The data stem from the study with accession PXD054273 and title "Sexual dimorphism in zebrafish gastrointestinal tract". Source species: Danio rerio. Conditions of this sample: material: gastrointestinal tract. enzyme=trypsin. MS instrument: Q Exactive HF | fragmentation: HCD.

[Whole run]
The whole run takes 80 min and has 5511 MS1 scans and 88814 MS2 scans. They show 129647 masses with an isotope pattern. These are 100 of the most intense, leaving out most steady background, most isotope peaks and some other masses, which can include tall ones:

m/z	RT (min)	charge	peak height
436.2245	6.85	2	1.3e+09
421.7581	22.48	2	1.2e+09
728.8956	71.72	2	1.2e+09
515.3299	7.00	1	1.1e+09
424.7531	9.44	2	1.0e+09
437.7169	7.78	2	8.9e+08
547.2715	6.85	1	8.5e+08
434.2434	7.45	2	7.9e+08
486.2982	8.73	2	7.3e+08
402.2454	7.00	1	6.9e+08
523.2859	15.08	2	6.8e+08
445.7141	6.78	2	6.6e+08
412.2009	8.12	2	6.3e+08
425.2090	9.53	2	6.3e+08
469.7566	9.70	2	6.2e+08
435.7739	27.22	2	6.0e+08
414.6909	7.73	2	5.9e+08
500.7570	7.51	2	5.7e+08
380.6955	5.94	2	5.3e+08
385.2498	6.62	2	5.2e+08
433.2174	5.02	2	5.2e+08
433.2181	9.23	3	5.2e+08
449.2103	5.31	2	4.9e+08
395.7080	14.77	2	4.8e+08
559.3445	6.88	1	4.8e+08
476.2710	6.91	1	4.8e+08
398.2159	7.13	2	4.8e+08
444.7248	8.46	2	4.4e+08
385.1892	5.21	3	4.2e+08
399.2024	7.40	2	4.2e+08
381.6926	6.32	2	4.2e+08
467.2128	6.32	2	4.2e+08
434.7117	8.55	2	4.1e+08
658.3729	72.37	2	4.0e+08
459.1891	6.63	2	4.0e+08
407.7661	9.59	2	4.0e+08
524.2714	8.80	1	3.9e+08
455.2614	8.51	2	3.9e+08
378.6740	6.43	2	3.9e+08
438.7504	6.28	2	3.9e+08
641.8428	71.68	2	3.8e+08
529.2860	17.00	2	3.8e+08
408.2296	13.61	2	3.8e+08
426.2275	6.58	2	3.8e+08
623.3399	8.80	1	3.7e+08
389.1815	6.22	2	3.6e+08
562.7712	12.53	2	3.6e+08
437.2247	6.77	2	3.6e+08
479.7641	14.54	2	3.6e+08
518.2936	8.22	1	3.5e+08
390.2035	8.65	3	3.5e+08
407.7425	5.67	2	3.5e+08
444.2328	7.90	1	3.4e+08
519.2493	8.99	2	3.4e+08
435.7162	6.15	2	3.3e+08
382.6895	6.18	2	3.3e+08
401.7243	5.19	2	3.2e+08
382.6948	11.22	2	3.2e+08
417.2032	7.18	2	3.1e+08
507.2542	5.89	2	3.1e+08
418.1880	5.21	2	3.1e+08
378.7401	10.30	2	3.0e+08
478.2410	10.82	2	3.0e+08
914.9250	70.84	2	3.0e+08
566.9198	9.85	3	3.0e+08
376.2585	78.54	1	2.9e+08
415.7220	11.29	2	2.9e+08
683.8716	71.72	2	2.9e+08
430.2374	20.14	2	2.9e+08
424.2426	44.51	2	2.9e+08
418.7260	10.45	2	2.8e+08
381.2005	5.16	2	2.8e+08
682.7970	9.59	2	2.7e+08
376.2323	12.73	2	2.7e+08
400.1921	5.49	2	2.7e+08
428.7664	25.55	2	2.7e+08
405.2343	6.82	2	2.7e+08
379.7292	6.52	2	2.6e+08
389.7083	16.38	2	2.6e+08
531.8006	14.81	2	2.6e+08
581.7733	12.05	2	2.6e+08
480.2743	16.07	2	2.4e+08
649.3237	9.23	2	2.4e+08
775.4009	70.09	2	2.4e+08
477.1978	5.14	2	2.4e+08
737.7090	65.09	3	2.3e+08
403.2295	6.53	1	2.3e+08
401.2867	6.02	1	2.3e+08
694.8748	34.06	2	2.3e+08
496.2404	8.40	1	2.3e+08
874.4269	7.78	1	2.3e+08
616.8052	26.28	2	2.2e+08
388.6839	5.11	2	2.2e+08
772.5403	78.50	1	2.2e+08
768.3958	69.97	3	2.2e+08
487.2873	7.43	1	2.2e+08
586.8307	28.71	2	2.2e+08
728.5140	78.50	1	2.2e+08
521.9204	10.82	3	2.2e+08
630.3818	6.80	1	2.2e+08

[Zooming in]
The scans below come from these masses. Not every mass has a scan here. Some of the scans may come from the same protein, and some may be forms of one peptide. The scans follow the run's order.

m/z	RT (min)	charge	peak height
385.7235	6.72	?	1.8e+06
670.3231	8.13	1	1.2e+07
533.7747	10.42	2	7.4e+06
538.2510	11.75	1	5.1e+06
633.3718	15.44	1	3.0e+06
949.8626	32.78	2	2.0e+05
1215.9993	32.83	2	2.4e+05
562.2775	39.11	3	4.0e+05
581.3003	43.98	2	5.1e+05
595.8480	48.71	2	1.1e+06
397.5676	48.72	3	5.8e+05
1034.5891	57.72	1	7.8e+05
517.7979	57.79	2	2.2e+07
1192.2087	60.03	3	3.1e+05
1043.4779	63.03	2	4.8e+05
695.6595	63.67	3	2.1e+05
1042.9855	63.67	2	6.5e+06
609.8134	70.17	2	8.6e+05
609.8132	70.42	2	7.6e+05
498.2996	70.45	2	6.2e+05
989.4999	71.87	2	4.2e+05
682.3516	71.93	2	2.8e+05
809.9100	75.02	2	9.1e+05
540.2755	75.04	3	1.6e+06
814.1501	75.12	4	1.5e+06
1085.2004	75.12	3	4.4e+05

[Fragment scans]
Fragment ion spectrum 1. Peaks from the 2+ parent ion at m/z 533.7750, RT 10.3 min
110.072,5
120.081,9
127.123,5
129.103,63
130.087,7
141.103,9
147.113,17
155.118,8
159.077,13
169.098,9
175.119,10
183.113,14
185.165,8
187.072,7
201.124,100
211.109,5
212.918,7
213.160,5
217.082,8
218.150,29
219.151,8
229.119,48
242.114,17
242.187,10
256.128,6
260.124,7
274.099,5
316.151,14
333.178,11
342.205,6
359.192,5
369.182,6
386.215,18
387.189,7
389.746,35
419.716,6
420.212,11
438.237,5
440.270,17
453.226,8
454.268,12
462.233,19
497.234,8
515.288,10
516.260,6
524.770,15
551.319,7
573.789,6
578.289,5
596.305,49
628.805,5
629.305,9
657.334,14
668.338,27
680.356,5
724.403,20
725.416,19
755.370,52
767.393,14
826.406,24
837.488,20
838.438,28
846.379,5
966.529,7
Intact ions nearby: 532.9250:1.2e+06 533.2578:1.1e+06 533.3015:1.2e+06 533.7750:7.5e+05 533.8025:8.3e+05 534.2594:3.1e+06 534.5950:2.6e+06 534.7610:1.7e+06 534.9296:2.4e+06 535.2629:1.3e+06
Interpreted peaks: y1 = 147.11, y4 = 551.32, y5 = 680.36, y6 = 767.39, y7 = 838.44, y7++ = 419.72, b2 = 229.12, b4 = 387.19, y1-H2O = 129.10, y1-NH3 = 130.09, b2-H2O = 211.11, b4-H2O = 369.18, a2 = 201.12, a4 = 359.19, precursor-H2O++ = 524.77, imm(F) = 120.08
Peptide candidates:
- EVASEFKEK: 99%

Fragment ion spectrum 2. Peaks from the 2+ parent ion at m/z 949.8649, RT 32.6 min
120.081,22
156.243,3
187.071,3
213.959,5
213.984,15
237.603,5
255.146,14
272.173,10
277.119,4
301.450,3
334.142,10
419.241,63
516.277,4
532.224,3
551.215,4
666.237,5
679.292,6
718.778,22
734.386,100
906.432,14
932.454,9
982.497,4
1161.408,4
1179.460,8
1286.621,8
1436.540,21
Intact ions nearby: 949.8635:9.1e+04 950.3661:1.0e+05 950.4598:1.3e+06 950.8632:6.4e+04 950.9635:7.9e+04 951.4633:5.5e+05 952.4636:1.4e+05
Interpreted peaks: y4 = 551.22, y5 = 666.24, y10 = 1179.46, y12 = 1436.54, y12++ = 718.78, b2 = 187.07, b3 = 334.14, imm(F) = 120.08
Peptide candidates:
- ADFEPC[+57.0215]GDNNLDC[+57.0215]DEK: 90%

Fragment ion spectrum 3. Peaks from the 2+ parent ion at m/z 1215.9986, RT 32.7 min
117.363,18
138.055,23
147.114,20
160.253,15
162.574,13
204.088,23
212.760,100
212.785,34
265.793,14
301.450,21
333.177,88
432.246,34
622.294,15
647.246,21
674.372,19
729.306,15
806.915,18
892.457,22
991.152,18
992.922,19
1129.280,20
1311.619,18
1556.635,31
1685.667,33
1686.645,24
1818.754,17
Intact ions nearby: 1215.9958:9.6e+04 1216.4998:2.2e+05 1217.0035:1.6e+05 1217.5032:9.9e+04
Interpreted peaks: y1 = 147.11, y3 = 333.18, y4 = 432.25, y6 = 674.37, y8 = 892.46, y13 = 1556.64, y14 = 1685.67, b6 = 647.25
Peptide candidates:
- AGQQM[+15.9949]DVESC[+57.0215]EC[+57.0215]QM[+15.9949]AEIVGEK: 90%

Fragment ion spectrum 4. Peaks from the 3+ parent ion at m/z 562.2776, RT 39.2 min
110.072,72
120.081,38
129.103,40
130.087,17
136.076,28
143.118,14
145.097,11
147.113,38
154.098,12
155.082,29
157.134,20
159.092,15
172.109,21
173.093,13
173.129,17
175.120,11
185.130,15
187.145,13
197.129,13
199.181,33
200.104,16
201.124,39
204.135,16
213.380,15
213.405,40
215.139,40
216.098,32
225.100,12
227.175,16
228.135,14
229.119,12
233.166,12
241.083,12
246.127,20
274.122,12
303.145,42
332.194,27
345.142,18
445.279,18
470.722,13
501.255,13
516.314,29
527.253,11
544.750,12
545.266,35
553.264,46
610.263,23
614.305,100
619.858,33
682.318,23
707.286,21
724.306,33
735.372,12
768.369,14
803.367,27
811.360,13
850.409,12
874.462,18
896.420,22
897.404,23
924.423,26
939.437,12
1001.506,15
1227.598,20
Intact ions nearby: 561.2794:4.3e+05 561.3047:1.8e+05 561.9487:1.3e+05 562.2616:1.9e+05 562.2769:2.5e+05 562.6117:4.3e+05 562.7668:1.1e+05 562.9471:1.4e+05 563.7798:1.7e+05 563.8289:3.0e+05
Interpreted peaks: y1 = 147.11, y8 = 1001.51, y8++ = 501.26, y10 = 1227.60, y10++ = 614.31, y12++ = 735.37, b2 = 216.10, b3 = 345.14, y1-H2O = 129.10, y1-NH3 = 130.09, imm(W) = 159.09
Peptide candidates:
- SQEIPEDWDKNPVK: 90%

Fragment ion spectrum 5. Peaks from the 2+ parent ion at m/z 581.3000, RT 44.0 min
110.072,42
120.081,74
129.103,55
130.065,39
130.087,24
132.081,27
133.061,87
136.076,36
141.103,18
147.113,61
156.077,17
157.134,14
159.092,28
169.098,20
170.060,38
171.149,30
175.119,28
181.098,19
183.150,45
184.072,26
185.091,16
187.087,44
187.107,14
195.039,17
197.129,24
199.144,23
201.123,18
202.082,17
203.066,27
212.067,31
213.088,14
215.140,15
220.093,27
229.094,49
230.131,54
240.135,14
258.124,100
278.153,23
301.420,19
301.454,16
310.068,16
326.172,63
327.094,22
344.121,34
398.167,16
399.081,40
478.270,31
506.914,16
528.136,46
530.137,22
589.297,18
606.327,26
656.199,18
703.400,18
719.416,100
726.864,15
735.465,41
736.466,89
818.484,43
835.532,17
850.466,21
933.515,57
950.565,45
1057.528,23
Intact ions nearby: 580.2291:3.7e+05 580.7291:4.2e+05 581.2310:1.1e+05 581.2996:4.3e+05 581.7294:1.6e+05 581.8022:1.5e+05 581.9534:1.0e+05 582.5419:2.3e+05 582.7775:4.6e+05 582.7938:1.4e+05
Interpreted peaks: y1 = 147.11, y2 = 278.15, y4 = 478.27, y5 = 606.33, y6 = 719.42, y7 = 818.48, y8 = 933.52, b2 = 229.09, b3 = 344.12, y1-H2O = 129.10, y1-NH3 = 130.09, y5-NH3 = 589.30, b2-NH3 = 212.07, b3-NH3 = 327.09
Peptide candidates:
- NNDVLQTVMK: 99%

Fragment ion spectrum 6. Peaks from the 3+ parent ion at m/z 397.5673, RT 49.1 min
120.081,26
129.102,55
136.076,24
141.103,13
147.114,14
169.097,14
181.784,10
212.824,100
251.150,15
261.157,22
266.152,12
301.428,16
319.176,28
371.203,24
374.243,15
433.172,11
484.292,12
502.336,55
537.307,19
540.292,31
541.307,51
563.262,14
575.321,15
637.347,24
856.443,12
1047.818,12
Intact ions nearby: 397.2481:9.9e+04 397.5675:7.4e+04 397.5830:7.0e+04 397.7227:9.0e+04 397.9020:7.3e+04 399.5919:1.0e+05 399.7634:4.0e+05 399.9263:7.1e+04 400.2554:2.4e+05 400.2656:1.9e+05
Interpreted peaks: y1 = 147.11, y2 = 261.16, y3 = 374.24, y4 = 537.31, b3 = 371.20, b4 = 484.29, b5 = 541.31, y1-H2O = 129.10, b2-NH3++ = 120.08, imm(Y) = 136.08
Peptide candidates:
- RVDLGLYLNK: 98%

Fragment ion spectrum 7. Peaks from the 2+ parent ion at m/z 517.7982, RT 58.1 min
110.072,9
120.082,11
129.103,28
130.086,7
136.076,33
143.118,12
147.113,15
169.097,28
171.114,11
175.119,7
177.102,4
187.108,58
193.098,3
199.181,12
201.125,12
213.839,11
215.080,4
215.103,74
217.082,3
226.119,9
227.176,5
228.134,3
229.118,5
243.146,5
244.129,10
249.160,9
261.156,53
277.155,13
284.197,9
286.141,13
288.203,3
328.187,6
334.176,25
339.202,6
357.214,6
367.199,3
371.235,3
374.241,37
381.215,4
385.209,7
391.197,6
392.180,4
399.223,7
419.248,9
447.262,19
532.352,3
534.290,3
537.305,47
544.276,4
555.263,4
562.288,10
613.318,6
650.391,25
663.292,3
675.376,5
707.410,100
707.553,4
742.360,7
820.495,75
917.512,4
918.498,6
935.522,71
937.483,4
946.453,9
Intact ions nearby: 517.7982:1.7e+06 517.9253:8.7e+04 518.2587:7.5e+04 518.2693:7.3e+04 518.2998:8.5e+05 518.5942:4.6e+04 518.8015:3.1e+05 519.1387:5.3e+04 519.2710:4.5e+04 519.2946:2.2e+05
Against scan 6, the neutral mass is about 156.10 Da lighter. Recurring here: that scan's y1, y2, y3 and y4. Moved by the same mass: scan 6's b3 to 215.10 (b2 here), b4 to 328.19 (b3 here), b5 to 385.21 (b4 here).
Interpreted peaks: y1 = 147.11, y2 = 261.16, y3 = 374.24, y4 = 537.31, y5 = 650.39, y6 = 707.41, y7 = 820.50, y8 = 935.52, b2 = 215.10, b3 = 328.19, b4 = 385.21, y1-H2O = 129.10, y1-NH3 = 130.09, y2-H2O = 243.15, y2-NH3 = 244.13, y3-NH3 = 357.21, y8-H2O = 917.51, y8-NH3 = 918.50, b4-H2O = 367.20, a2 = 187.11, internal LG-CO = 143.12, internal LG = 171.11, internal DL-CO = 201.13, internal LN = 228.13, internal DL = 229.12, internal LY-CO = 249.16, internal LY = 277.16, internal LGL = 284.20, internal DLG = 286.14, internal GLY = 334.18, internal YLN = 391.20, internal DLGL = 399.22, internal LGLY = 447.26, imm(Y) = 136.08
Peptide candidates:
- VDLGLYLNK: 99%

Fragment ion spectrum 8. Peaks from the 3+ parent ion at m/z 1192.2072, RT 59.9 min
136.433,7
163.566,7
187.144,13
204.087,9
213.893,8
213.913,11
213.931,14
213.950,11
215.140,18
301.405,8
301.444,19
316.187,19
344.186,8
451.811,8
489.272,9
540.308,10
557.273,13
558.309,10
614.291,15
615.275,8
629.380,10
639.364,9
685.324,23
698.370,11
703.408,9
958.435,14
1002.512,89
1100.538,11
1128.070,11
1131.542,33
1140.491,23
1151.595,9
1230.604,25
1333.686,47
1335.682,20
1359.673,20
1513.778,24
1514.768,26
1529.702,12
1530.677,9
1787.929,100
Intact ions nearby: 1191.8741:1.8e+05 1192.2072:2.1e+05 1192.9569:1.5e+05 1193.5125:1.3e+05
Interpreted peaks: none made
Peptide candidates: none found

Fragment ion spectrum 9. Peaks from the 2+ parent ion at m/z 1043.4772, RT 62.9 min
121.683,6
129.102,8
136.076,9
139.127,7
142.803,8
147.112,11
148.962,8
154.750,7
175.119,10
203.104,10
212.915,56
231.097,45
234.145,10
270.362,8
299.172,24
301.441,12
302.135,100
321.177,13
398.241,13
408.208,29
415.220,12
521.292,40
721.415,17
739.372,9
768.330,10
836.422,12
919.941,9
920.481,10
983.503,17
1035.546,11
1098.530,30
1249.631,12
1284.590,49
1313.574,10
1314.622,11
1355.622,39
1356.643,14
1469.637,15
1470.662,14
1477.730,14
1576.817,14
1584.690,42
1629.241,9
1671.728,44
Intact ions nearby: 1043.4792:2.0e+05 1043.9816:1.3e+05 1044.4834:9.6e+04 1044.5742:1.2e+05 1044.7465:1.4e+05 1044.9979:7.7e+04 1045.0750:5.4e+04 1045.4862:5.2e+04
Interpreted peaks: y1 = 147.11, y2 = 234.15, y3 = 321.18, y4 = 408.21, y5 = 521.29, y7 = 721.42, y8 = 836.42, y9 = 983.50, y10 = 1098.53, y12 = 1284.59, y13 = 1355.62, y14 = 1470.66, y15 = 1584.69, y16 = 1671.73, b2 = 231.10, b3 = 302.14, b4 = 415.22, y1-H2O = 129.10, a2 = 203.10
Peptide candidates:
- TEALSNN[+0.9840]AGEDFDTVLSSSK: 95%

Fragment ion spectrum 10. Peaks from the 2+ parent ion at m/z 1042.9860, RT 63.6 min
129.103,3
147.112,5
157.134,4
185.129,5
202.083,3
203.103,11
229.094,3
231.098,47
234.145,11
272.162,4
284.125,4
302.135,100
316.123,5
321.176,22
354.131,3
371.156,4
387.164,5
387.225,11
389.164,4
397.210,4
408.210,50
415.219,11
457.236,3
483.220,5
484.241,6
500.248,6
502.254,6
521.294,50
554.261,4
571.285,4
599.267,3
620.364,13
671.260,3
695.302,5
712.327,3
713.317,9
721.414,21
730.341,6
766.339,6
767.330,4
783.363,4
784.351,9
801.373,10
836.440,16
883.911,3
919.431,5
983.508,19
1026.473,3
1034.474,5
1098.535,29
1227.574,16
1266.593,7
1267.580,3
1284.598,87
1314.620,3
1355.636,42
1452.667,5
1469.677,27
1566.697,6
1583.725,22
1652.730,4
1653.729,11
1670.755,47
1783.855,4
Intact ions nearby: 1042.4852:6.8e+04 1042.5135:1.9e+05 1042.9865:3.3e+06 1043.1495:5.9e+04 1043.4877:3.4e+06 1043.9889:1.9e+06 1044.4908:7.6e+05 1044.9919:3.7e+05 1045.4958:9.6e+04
Relative to scan 9, this peptide measures about 0.98 Da lighter. Shared peaks include that scan's y4, y5, y7, y8, y9, y10, y12 and y13. Shifted by that mass: scan 9's y14 to 1469.68, y15 to 1583.73, y16 to 1670.76.
Interpreted peaks: y1 = 147.11, y2 = 234.15, y3 = 321.18, y4 = 408.21, y5 = 521.29, y6 = 620.36, y7 = 721.41, y8 = 836.44, y9 = 983.51, y10 = 1098.54, y11 = 1227.57, y12 = 1284.60, y13 = 1355.64, y14 = 1469.68, y15 = 1583.73, y16 = 1670.76, b2 = 231.10, b3 = 302.14, b4 = 415.22, b5 = 502.25, b7 = 730.34, b8 = 801.37, y1-H2O = 129.10, y12-H2O = 1266.59, y12-NH3 = 1267.58, y15-NH3 = 1566.70, y16-H2O = 1652.73, y16-NH3 = 1653.73, y17-NH3++ = 883.91, y18-NH3++ = 919.43, b3-H2O = 284.13, b4-H2O = 397.21, b5-H2O = 484.24, b6-NH3 = 599.27, b7-H2O = 712.33, b7-NH3 = 713.32, b8-H2O = 783.36, b8-NH3 = 784.35, a2 = 203.10, a4 = 387.23, precursor-NH3++ = 1034.47, internal AL-CO = 157.13, internal AL = 185.13, internal SN = 202.08, internal NN = 229.09, internal ALS = 272.16, internal SNNA = 387.16
Peptide candidates:
- TEALSNNAGEDFDTVLSSSK: 99%

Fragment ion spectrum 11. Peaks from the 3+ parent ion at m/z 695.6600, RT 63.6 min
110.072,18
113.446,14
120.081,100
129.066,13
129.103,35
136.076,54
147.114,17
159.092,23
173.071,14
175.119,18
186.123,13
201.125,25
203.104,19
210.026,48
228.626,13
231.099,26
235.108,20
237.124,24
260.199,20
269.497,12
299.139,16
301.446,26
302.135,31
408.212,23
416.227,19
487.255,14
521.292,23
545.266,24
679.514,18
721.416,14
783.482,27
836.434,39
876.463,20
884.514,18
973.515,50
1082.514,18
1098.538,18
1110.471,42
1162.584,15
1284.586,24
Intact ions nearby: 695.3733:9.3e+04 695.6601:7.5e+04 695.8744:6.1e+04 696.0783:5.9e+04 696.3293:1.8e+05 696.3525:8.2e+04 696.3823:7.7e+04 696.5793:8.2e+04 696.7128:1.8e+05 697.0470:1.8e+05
Same neutral mass as scan 10, at another charge and at about the same time. Recurring here: scan 10's b3, y1, y4, y5, y7, y8, y10 and y12.
Interpreted peaks: y1 = 147.11, y4 = 408.21, y5 = 521.29, y7 = 721.42, y8 = 836.43, y10 = 1098.54, y12 = 1284.59, b2 = 231.10, b3 = 302.14, y1-H2O = 129.10, a2 = 203.10, imm(F) = 120.08
Peptide candidates:
- TEALSNNAGEDFDTVLSSSK: 90%

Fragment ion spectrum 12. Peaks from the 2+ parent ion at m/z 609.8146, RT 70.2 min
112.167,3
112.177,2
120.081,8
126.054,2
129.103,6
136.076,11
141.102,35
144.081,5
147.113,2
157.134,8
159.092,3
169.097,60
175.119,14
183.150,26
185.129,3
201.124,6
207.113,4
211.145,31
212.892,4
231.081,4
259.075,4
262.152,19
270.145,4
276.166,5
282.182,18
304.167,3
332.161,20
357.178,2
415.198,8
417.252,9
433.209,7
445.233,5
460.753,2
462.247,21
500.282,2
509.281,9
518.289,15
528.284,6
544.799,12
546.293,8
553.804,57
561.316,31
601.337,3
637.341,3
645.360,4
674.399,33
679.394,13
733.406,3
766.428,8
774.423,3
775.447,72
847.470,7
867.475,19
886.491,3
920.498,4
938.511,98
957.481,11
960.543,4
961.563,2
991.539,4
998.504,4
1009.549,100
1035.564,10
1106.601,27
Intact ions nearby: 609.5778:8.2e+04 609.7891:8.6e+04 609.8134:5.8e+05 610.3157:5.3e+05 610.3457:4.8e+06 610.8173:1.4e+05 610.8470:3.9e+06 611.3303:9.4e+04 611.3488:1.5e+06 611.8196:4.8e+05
Interpreted peaks: none made
Peptide candidates: none found

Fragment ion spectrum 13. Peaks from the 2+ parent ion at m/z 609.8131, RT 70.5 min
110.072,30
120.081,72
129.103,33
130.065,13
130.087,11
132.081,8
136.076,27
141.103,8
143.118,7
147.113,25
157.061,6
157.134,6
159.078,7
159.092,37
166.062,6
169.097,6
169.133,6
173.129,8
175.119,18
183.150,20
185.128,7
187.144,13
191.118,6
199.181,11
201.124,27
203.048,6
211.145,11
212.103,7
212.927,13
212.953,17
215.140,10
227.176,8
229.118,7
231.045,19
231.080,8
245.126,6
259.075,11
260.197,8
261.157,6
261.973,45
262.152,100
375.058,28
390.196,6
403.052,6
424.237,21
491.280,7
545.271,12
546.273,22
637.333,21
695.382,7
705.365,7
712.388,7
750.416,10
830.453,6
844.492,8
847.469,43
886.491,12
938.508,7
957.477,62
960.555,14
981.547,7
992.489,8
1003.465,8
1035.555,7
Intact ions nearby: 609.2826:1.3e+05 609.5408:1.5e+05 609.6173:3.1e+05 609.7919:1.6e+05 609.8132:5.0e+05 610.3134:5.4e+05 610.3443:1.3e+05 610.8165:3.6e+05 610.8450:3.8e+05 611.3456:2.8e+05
Interpreted peaks: y1 = 175.12, y2 = 262.15, y5 = 637.33, y6 = 750.42, y7 = 847.47, y7++ = 424.24, y8 = 960.56, b2 = 259.08, b6 = 695.38, b8 = 957.48, y2-NH3 = 245.13, a2 = 231.08, imm(F) = 120.08
Peptide candidates:
- M[+15.9949]E[-18.0106]LPILFDSR: 90%

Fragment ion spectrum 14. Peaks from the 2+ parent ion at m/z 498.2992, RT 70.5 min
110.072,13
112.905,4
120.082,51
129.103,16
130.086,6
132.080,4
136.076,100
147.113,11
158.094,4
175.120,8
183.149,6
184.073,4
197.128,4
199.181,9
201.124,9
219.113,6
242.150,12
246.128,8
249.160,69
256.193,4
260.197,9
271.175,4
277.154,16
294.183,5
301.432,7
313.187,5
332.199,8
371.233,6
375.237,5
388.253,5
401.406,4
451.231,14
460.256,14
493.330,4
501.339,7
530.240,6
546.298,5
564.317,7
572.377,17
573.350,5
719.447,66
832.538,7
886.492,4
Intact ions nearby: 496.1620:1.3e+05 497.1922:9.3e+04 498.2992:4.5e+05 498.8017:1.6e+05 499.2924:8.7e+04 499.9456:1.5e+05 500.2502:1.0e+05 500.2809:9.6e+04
Interpreted peaks: y1 = 147.11, y2 = 260.20, y3 = 388.25, y4 = 501.34, y5 = 572.38, y6 = 719.45, y7 = 832.54, b2 = 277.15, y1-H2O = 129.10, y1-NH3 = 130.09, y3-NH3 = 371.23, a2 = 249.16, internal FA = 219.11, internal LQ = 242.15, internal ALQ = 313.19, internal LFA = 332.20, internal FALQ = 460.26, imm(F) = 120.08, imm(Y) = 136.08
Peptide candidates:
- YLFALQIK: 99%

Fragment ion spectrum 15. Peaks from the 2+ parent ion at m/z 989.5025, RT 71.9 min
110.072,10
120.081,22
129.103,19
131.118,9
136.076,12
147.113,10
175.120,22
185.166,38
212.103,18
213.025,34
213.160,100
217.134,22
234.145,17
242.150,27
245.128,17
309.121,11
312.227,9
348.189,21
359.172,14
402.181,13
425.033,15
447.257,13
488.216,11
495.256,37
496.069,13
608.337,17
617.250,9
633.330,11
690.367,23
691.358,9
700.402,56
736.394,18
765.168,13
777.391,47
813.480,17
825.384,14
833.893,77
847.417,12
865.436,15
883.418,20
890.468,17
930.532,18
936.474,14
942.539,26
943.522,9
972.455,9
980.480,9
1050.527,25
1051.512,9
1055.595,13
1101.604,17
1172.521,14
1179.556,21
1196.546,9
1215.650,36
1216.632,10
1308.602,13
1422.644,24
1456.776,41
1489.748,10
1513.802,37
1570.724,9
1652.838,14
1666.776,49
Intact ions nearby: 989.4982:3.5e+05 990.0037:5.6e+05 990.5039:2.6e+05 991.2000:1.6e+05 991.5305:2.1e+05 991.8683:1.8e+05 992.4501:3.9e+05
Interpreted peaks: y1 = 147.11, y2 = 234.15, y3 = 348.19, y4 = 495.26, y5 = 608.34, y6 = 736.39, y7 = 865.44, y8 = 936.47, y9 = 1050.53, y10 = 1179.56, y11 = 1308.60, y12 = 1422.64, y14 = 1666.78, y14++ = 833.89, y15++ = 883.42, b2 = 213.16, b3 = 312.23, y1-H2O = 129.10, y7-H2O = 847.42, y14-NH3++ = 825.38, a2 = 185.17, precursor-H2O++ = 980.48, internal PF-CO = 217.13, internal QI = 242.15, internal PF = 245.13, internal PFN = 359.17, internal PFNE = 488.22, internal PFNEE = 617.25, imm(F) = 120.08
Peptide candidates:
- LVVPFNEENAEQIFNSK: 99%

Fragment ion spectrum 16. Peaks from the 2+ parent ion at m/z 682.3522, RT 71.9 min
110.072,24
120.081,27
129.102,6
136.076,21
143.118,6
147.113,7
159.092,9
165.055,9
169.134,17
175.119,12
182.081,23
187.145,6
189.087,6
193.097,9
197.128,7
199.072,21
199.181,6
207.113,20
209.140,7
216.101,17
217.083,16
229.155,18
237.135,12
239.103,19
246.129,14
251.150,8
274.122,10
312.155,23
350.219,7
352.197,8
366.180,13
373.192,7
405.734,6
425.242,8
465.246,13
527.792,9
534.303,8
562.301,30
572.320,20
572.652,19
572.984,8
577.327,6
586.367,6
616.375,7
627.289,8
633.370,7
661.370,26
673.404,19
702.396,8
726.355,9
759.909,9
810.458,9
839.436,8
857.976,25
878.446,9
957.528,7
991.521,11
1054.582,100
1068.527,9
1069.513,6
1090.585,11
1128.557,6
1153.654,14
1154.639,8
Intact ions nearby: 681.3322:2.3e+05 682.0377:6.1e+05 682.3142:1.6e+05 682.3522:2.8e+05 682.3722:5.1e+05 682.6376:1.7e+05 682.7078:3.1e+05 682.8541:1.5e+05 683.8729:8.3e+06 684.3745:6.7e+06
Interpreted peaks: y1 = 175.12, y7 = 878.45, y8 = 991.52, y9 = 1090.59, b2 = 274.12, b3 = 373.19, a2 = 246.13, imm(F) = 120.08
Peptide candidates:
- C[+57.0215]LVIDIQAFER: 90%
Likely co-fragmented peptide: ESLPVDLHVPFHSLQAVR, charge 3, m/z 682.04; its peaks: b2 = 217.08, y5 = 586.37, y6 = 673.40, y7 = 810.46, y8 = 957.53, y9 = 1054.58, y10 = 1153.65

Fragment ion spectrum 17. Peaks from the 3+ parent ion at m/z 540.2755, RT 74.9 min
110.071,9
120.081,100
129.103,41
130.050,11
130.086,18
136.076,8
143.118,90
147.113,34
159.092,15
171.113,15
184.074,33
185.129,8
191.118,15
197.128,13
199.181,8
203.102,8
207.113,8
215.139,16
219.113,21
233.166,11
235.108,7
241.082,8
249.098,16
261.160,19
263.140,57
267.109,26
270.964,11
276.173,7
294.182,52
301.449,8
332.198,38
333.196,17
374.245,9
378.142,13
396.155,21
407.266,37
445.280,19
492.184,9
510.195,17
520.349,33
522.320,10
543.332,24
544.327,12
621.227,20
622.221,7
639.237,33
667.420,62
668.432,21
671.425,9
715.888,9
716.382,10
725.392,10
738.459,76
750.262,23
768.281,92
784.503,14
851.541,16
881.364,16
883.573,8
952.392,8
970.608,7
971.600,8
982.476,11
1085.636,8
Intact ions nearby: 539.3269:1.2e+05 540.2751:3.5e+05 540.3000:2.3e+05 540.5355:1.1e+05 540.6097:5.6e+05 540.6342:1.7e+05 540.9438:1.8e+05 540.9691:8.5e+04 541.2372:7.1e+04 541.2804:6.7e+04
Interpreted peaks: y1 = 147.11, y2 = 294.18, y3 = 407.27, y4 = 520.35, y5 = 667.42, y6 = 738.46, y7 = 851.54, b2 = 267.11, b3 = 396.16, b4 = 510.20, b5 = 639.24, b6 = 768.28, b7 = 881.36, y1-H2O = 129.10, y1-NH3 = 130.09, y2-H2O = 276.17, b2-H2O = 249.10, b3-H2O = 378.14, b4-H2O = 492.18, b5-H2O = 621.23, internal IA = 185.13, internal AF-CO = 191.12, internal AF = 219.11, internal FL-CO = 233.17, internal FL = 261.16, internal IAF = 332.20, internal FLL = 374.25, internal IAFL = 445.28, imm(H) = 110.07, imm(F) = 120.08
Peptide candidates:
- EHENEEIAFLLFK: 99%

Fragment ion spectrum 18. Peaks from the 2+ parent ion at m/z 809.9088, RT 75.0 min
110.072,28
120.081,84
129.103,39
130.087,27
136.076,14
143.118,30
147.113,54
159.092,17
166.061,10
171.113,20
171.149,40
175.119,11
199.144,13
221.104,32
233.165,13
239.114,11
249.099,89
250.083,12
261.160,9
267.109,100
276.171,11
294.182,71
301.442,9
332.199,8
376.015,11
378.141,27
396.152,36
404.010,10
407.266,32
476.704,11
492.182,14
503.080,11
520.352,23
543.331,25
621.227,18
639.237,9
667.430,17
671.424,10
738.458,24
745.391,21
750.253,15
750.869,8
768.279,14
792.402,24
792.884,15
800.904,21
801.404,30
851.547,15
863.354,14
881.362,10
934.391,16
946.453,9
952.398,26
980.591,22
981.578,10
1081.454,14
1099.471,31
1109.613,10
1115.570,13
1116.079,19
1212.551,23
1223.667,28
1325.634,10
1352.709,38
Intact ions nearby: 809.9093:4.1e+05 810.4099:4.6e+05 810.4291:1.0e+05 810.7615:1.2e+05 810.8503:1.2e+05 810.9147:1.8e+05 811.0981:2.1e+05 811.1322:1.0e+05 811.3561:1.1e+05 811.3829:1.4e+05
Same neutral mass as scan 17, in a different charge state and at about the same time. Shared peaks include that scan's b6, b7, y1, y2, y3, y4, y6 and y7.
Interpreted peaks: y1 = 147.11, y2 = 294.18, y3 = 407.27, y4 = 520.35, y6 = 738.46, y7 = 851.55, y8 = 980.59, y9 = 1109.61, y10 = 1223.67, y11 = 1352.71, y12++ = 745.39, b2 = 267.11, b3 = 396.15, b5 = 639.24, b6 = 768.28, b7 = 881.36, b8 = 952.40, b8++ = 476.70, b9 = 1099.47, b10 = 1212.55, b11 = 1325.63, y1-H2O = 129.10, y1-NH3 = 130.09, y2-H2O = 276.17, b2-H2O = 249.10, b3-H2O = 378.14, b4-H2O = 492.18, b5-H2O = 621.23, b7-H2O = 863.35, b8-H2O = 934.39, b9-H2O = 1081.45, a2 = 239.11, precursor-H2O++ = 800.90, precursor-NH3++ = 801.40, internal FL-CO = 233.17, internal FL = 261.16, internal IAF = 332.20, imm(H) = 110.07, imm(F) = 120.08
Peptide candidates:
- EHENEEIAFLLFK: 99%

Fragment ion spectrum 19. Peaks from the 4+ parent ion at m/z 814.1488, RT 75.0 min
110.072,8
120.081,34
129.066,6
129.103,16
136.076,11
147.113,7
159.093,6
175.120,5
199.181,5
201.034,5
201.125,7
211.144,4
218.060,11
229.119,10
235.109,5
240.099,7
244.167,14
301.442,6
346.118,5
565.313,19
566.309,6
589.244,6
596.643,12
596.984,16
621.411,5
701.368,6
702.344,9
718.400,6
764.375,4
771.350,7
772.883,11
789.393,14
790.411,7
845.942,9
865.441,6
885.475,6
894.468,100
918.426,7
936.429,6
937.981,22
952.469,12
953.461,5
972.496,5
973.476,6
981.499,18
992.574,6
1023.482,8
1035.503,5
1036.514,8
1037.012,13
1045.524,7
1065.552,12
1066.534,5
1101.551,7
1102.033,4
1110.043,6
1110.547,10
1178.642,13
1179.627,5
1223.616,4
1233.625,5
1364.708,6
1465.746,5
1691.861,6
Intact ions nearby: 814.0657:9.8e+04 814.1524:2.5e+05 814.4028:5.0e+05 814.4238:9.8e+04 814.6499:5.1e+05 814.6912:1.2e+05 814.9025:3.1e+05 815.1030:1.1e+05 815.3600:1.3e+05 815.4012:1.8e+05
Interpreted peaks: y1 = 147.11, y2 = 244.17, y5 = 565.31, y7 = 789.39, y8 = 952.47, y9 = 1065.55, y10 = 1178.64, y11 = 1364.71, y12 = 1465.75, y14++ = 845.94, y15++ = 894.47, y15+++ = 596.64, y16++ = 937.98, y17++ = 981.50, y18++ = 1045.52, y19++ = 1110.04, b2 = 218.06, b3 = 346.12, b6 = 589.24, b9 = 936.43, b10 = 1035.50, b28+++ = 1036.51, y1-H2O = 129.10, y15-H2O++ = 885.48, y17-H2O++ = 972.50, y18-NH3++ = 1037.01, y19-NH3++ = 1101.55, b8-H2O = 771.35, b9-H2O = 918.43, internal LS = 201.13, internal VE = 229.12, internal SF = 235.11, imm(H) = 110.07, imm(F) = 120.08, imm(Y) = 136.08, imm(W) = 159.09, y19++ 13C = 1110.55
Peptide candidates:
- GC[+57.0215]QGSVLSFVEQSSPPQTWLLYSHPSHPK: 99%

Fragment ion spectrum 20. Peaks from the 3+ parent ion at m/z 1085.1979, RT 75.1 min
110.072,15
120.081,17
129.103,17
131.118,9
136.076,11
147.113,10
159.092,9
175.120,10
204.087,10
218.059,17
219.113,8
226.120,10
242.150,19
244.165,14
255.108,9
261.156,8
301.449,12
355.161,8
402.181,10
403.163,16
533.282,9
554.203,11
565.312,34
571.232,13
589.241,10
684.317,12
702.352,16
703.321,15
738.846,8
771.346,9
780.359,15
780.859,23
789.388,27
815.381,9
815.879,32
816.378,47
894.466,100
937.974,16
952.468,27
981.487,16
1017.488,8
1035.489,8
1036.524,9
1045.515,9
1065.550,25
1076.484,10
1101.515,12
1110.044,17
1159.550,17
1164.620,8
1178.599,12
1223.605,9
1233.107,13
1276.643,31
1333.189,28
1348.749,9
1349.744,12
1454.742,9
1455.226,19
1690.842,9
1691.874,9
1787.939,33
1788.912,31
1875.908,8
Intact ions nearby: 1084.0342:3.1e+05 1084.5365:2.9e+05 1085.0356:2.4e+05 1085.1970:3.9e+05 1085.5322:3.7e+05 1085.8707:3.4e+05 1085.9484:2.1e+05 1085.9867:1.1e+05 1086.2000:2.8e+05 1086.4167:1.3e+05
The same neutral mass as scan 19, in a different charge state and at about the same time. Shared peaks include scan 19's y7, y8, y9, y15++, y16++, y17++, y18++ and y19++.
Interpreted peaks: y1 = 147.11, y2 = 244.17, y5 = 565.31, y7 = 789.39, y8 = 952.47, y9 = 1065.55, y9++ = 533.28, y14 = 1690.84, y15 = 1787.94, y15++ = 894.47, y16++ = 937.97, y17++ = 981.49, y18++ = 1045.52, y19++ = 1110.04, y21++ = 1233.11, y22++ = 1276.64, y23++ = 1333.19, y26++ = 1454.74, b2 = 218.06, b6 = 589.24, b10 = 1035.49, y1-H2O = 129.10, y4-NH3++ = 226.12, y18-H2O++ = 1036.52, y19-NH3++ = 1101.52, b6-H2O = 571.23, b7-H2O = 684.32, b8-H2O = 771.35, b10-H2O = 1017.49, imm(H) = 110.07, imm(F) = 120.08, imm(Y) = 136.08, imm(W) = 159.09
Peptide candidates:
- GC[+57.0215]QGSVLSFVEQSSPPQTWLLYSHPSHPK: 99%

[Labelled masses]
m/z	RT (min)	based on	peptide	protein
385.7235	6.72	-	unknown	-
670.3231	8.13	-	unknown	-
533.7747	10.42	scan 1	EVASEFKEK	pdia2
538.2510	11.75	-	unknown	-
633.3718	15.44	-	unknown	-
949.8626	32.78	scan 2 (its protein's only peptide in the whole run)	ADFEPC[+57.0215]GDNNLDC[+57.0215]DEK	CH73-223D24.1 (rests on one peptide)
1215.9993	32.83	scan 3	AGQQM[+15.9949]DVESC[+57.0215]EC[+57.0215]QM[+15.9949]AEIVGEK	neu3.3
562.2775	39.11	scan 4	SQEIPEDWDKNPVK	pdia2
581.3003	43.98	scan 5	NNDVLQTVMK	bin2a
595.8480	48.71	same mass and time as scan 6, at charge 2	RVDLGLYLNK	neu3.3
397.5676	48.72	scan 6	RVDLGLYLNK	neu3.3
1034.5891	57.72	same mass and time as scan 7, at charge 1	VDLGLYLNK	neu3.3
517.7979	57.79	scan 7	VDLGLYLNK	neu3.3
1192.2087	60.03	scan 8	unknown	-
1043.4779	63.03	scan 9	TEALSNN[+0.9840]AGEDFDTVLSSSK	neu3.3
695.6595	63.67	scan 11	TEALSNNAGEDFDTVLSSSK	neu3.3
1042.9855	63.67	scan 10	TEALSNNAGEDFDTVLSSSK	neu3.3
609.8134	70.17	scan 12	unknown	-
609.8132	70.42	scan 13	M[+15.9949]E[-18.0106]LPILFDSR	bin2a
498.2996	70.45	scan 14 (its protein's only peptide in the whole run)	YLFALQIK	farp1 (rests on one peptide)
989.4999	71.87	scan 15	LVVPFNEENAEQIFNSK	pdia2
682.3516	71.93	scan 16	C[+57.0215]LVIDIQAFER	prkar2aa
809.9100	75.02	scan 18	EHENEEIAFLLFK	neu3.3
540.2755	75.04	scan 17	EHENEEIAFLLFK	neu3.3
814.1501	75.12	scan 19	GC[+57.0215]QGSVLSFVEQSSPPQTWLLYSHPSHPK	neu3.3
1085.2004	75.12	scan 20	GC[+57.0215]QGSVLSFVEQSSPPQTWLLYSHPSHPK	neu3.3

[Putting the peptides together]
- Scans 1, 4 and 15: 3 peptides of Protein disulfide-isomerase A2 isoform X1 (pdia2, A0AC58HIL2). These scans cover residues 272-288, 313-321 and 392-405 of its 555 residues.
- Scans 3, 6, 7, 9, 10, 11, 17, 18, 19 and 20: 6 peptides of Sialidase 3 (Membrane sialidase), tandem duplicate 3 isoform X1 (neu3.3, A0AC58I963). These scans cover residues 239-259, 276-295, 302-330, 332-341 and 384-396 of its 402 residues.
- Scans 5 and 13: 2 peptides of Bridging integrator 2a isoform X1 (bin2a, A0AC58IJR4). These scans cover residues 226-235 and 260-269 of its 492 residues.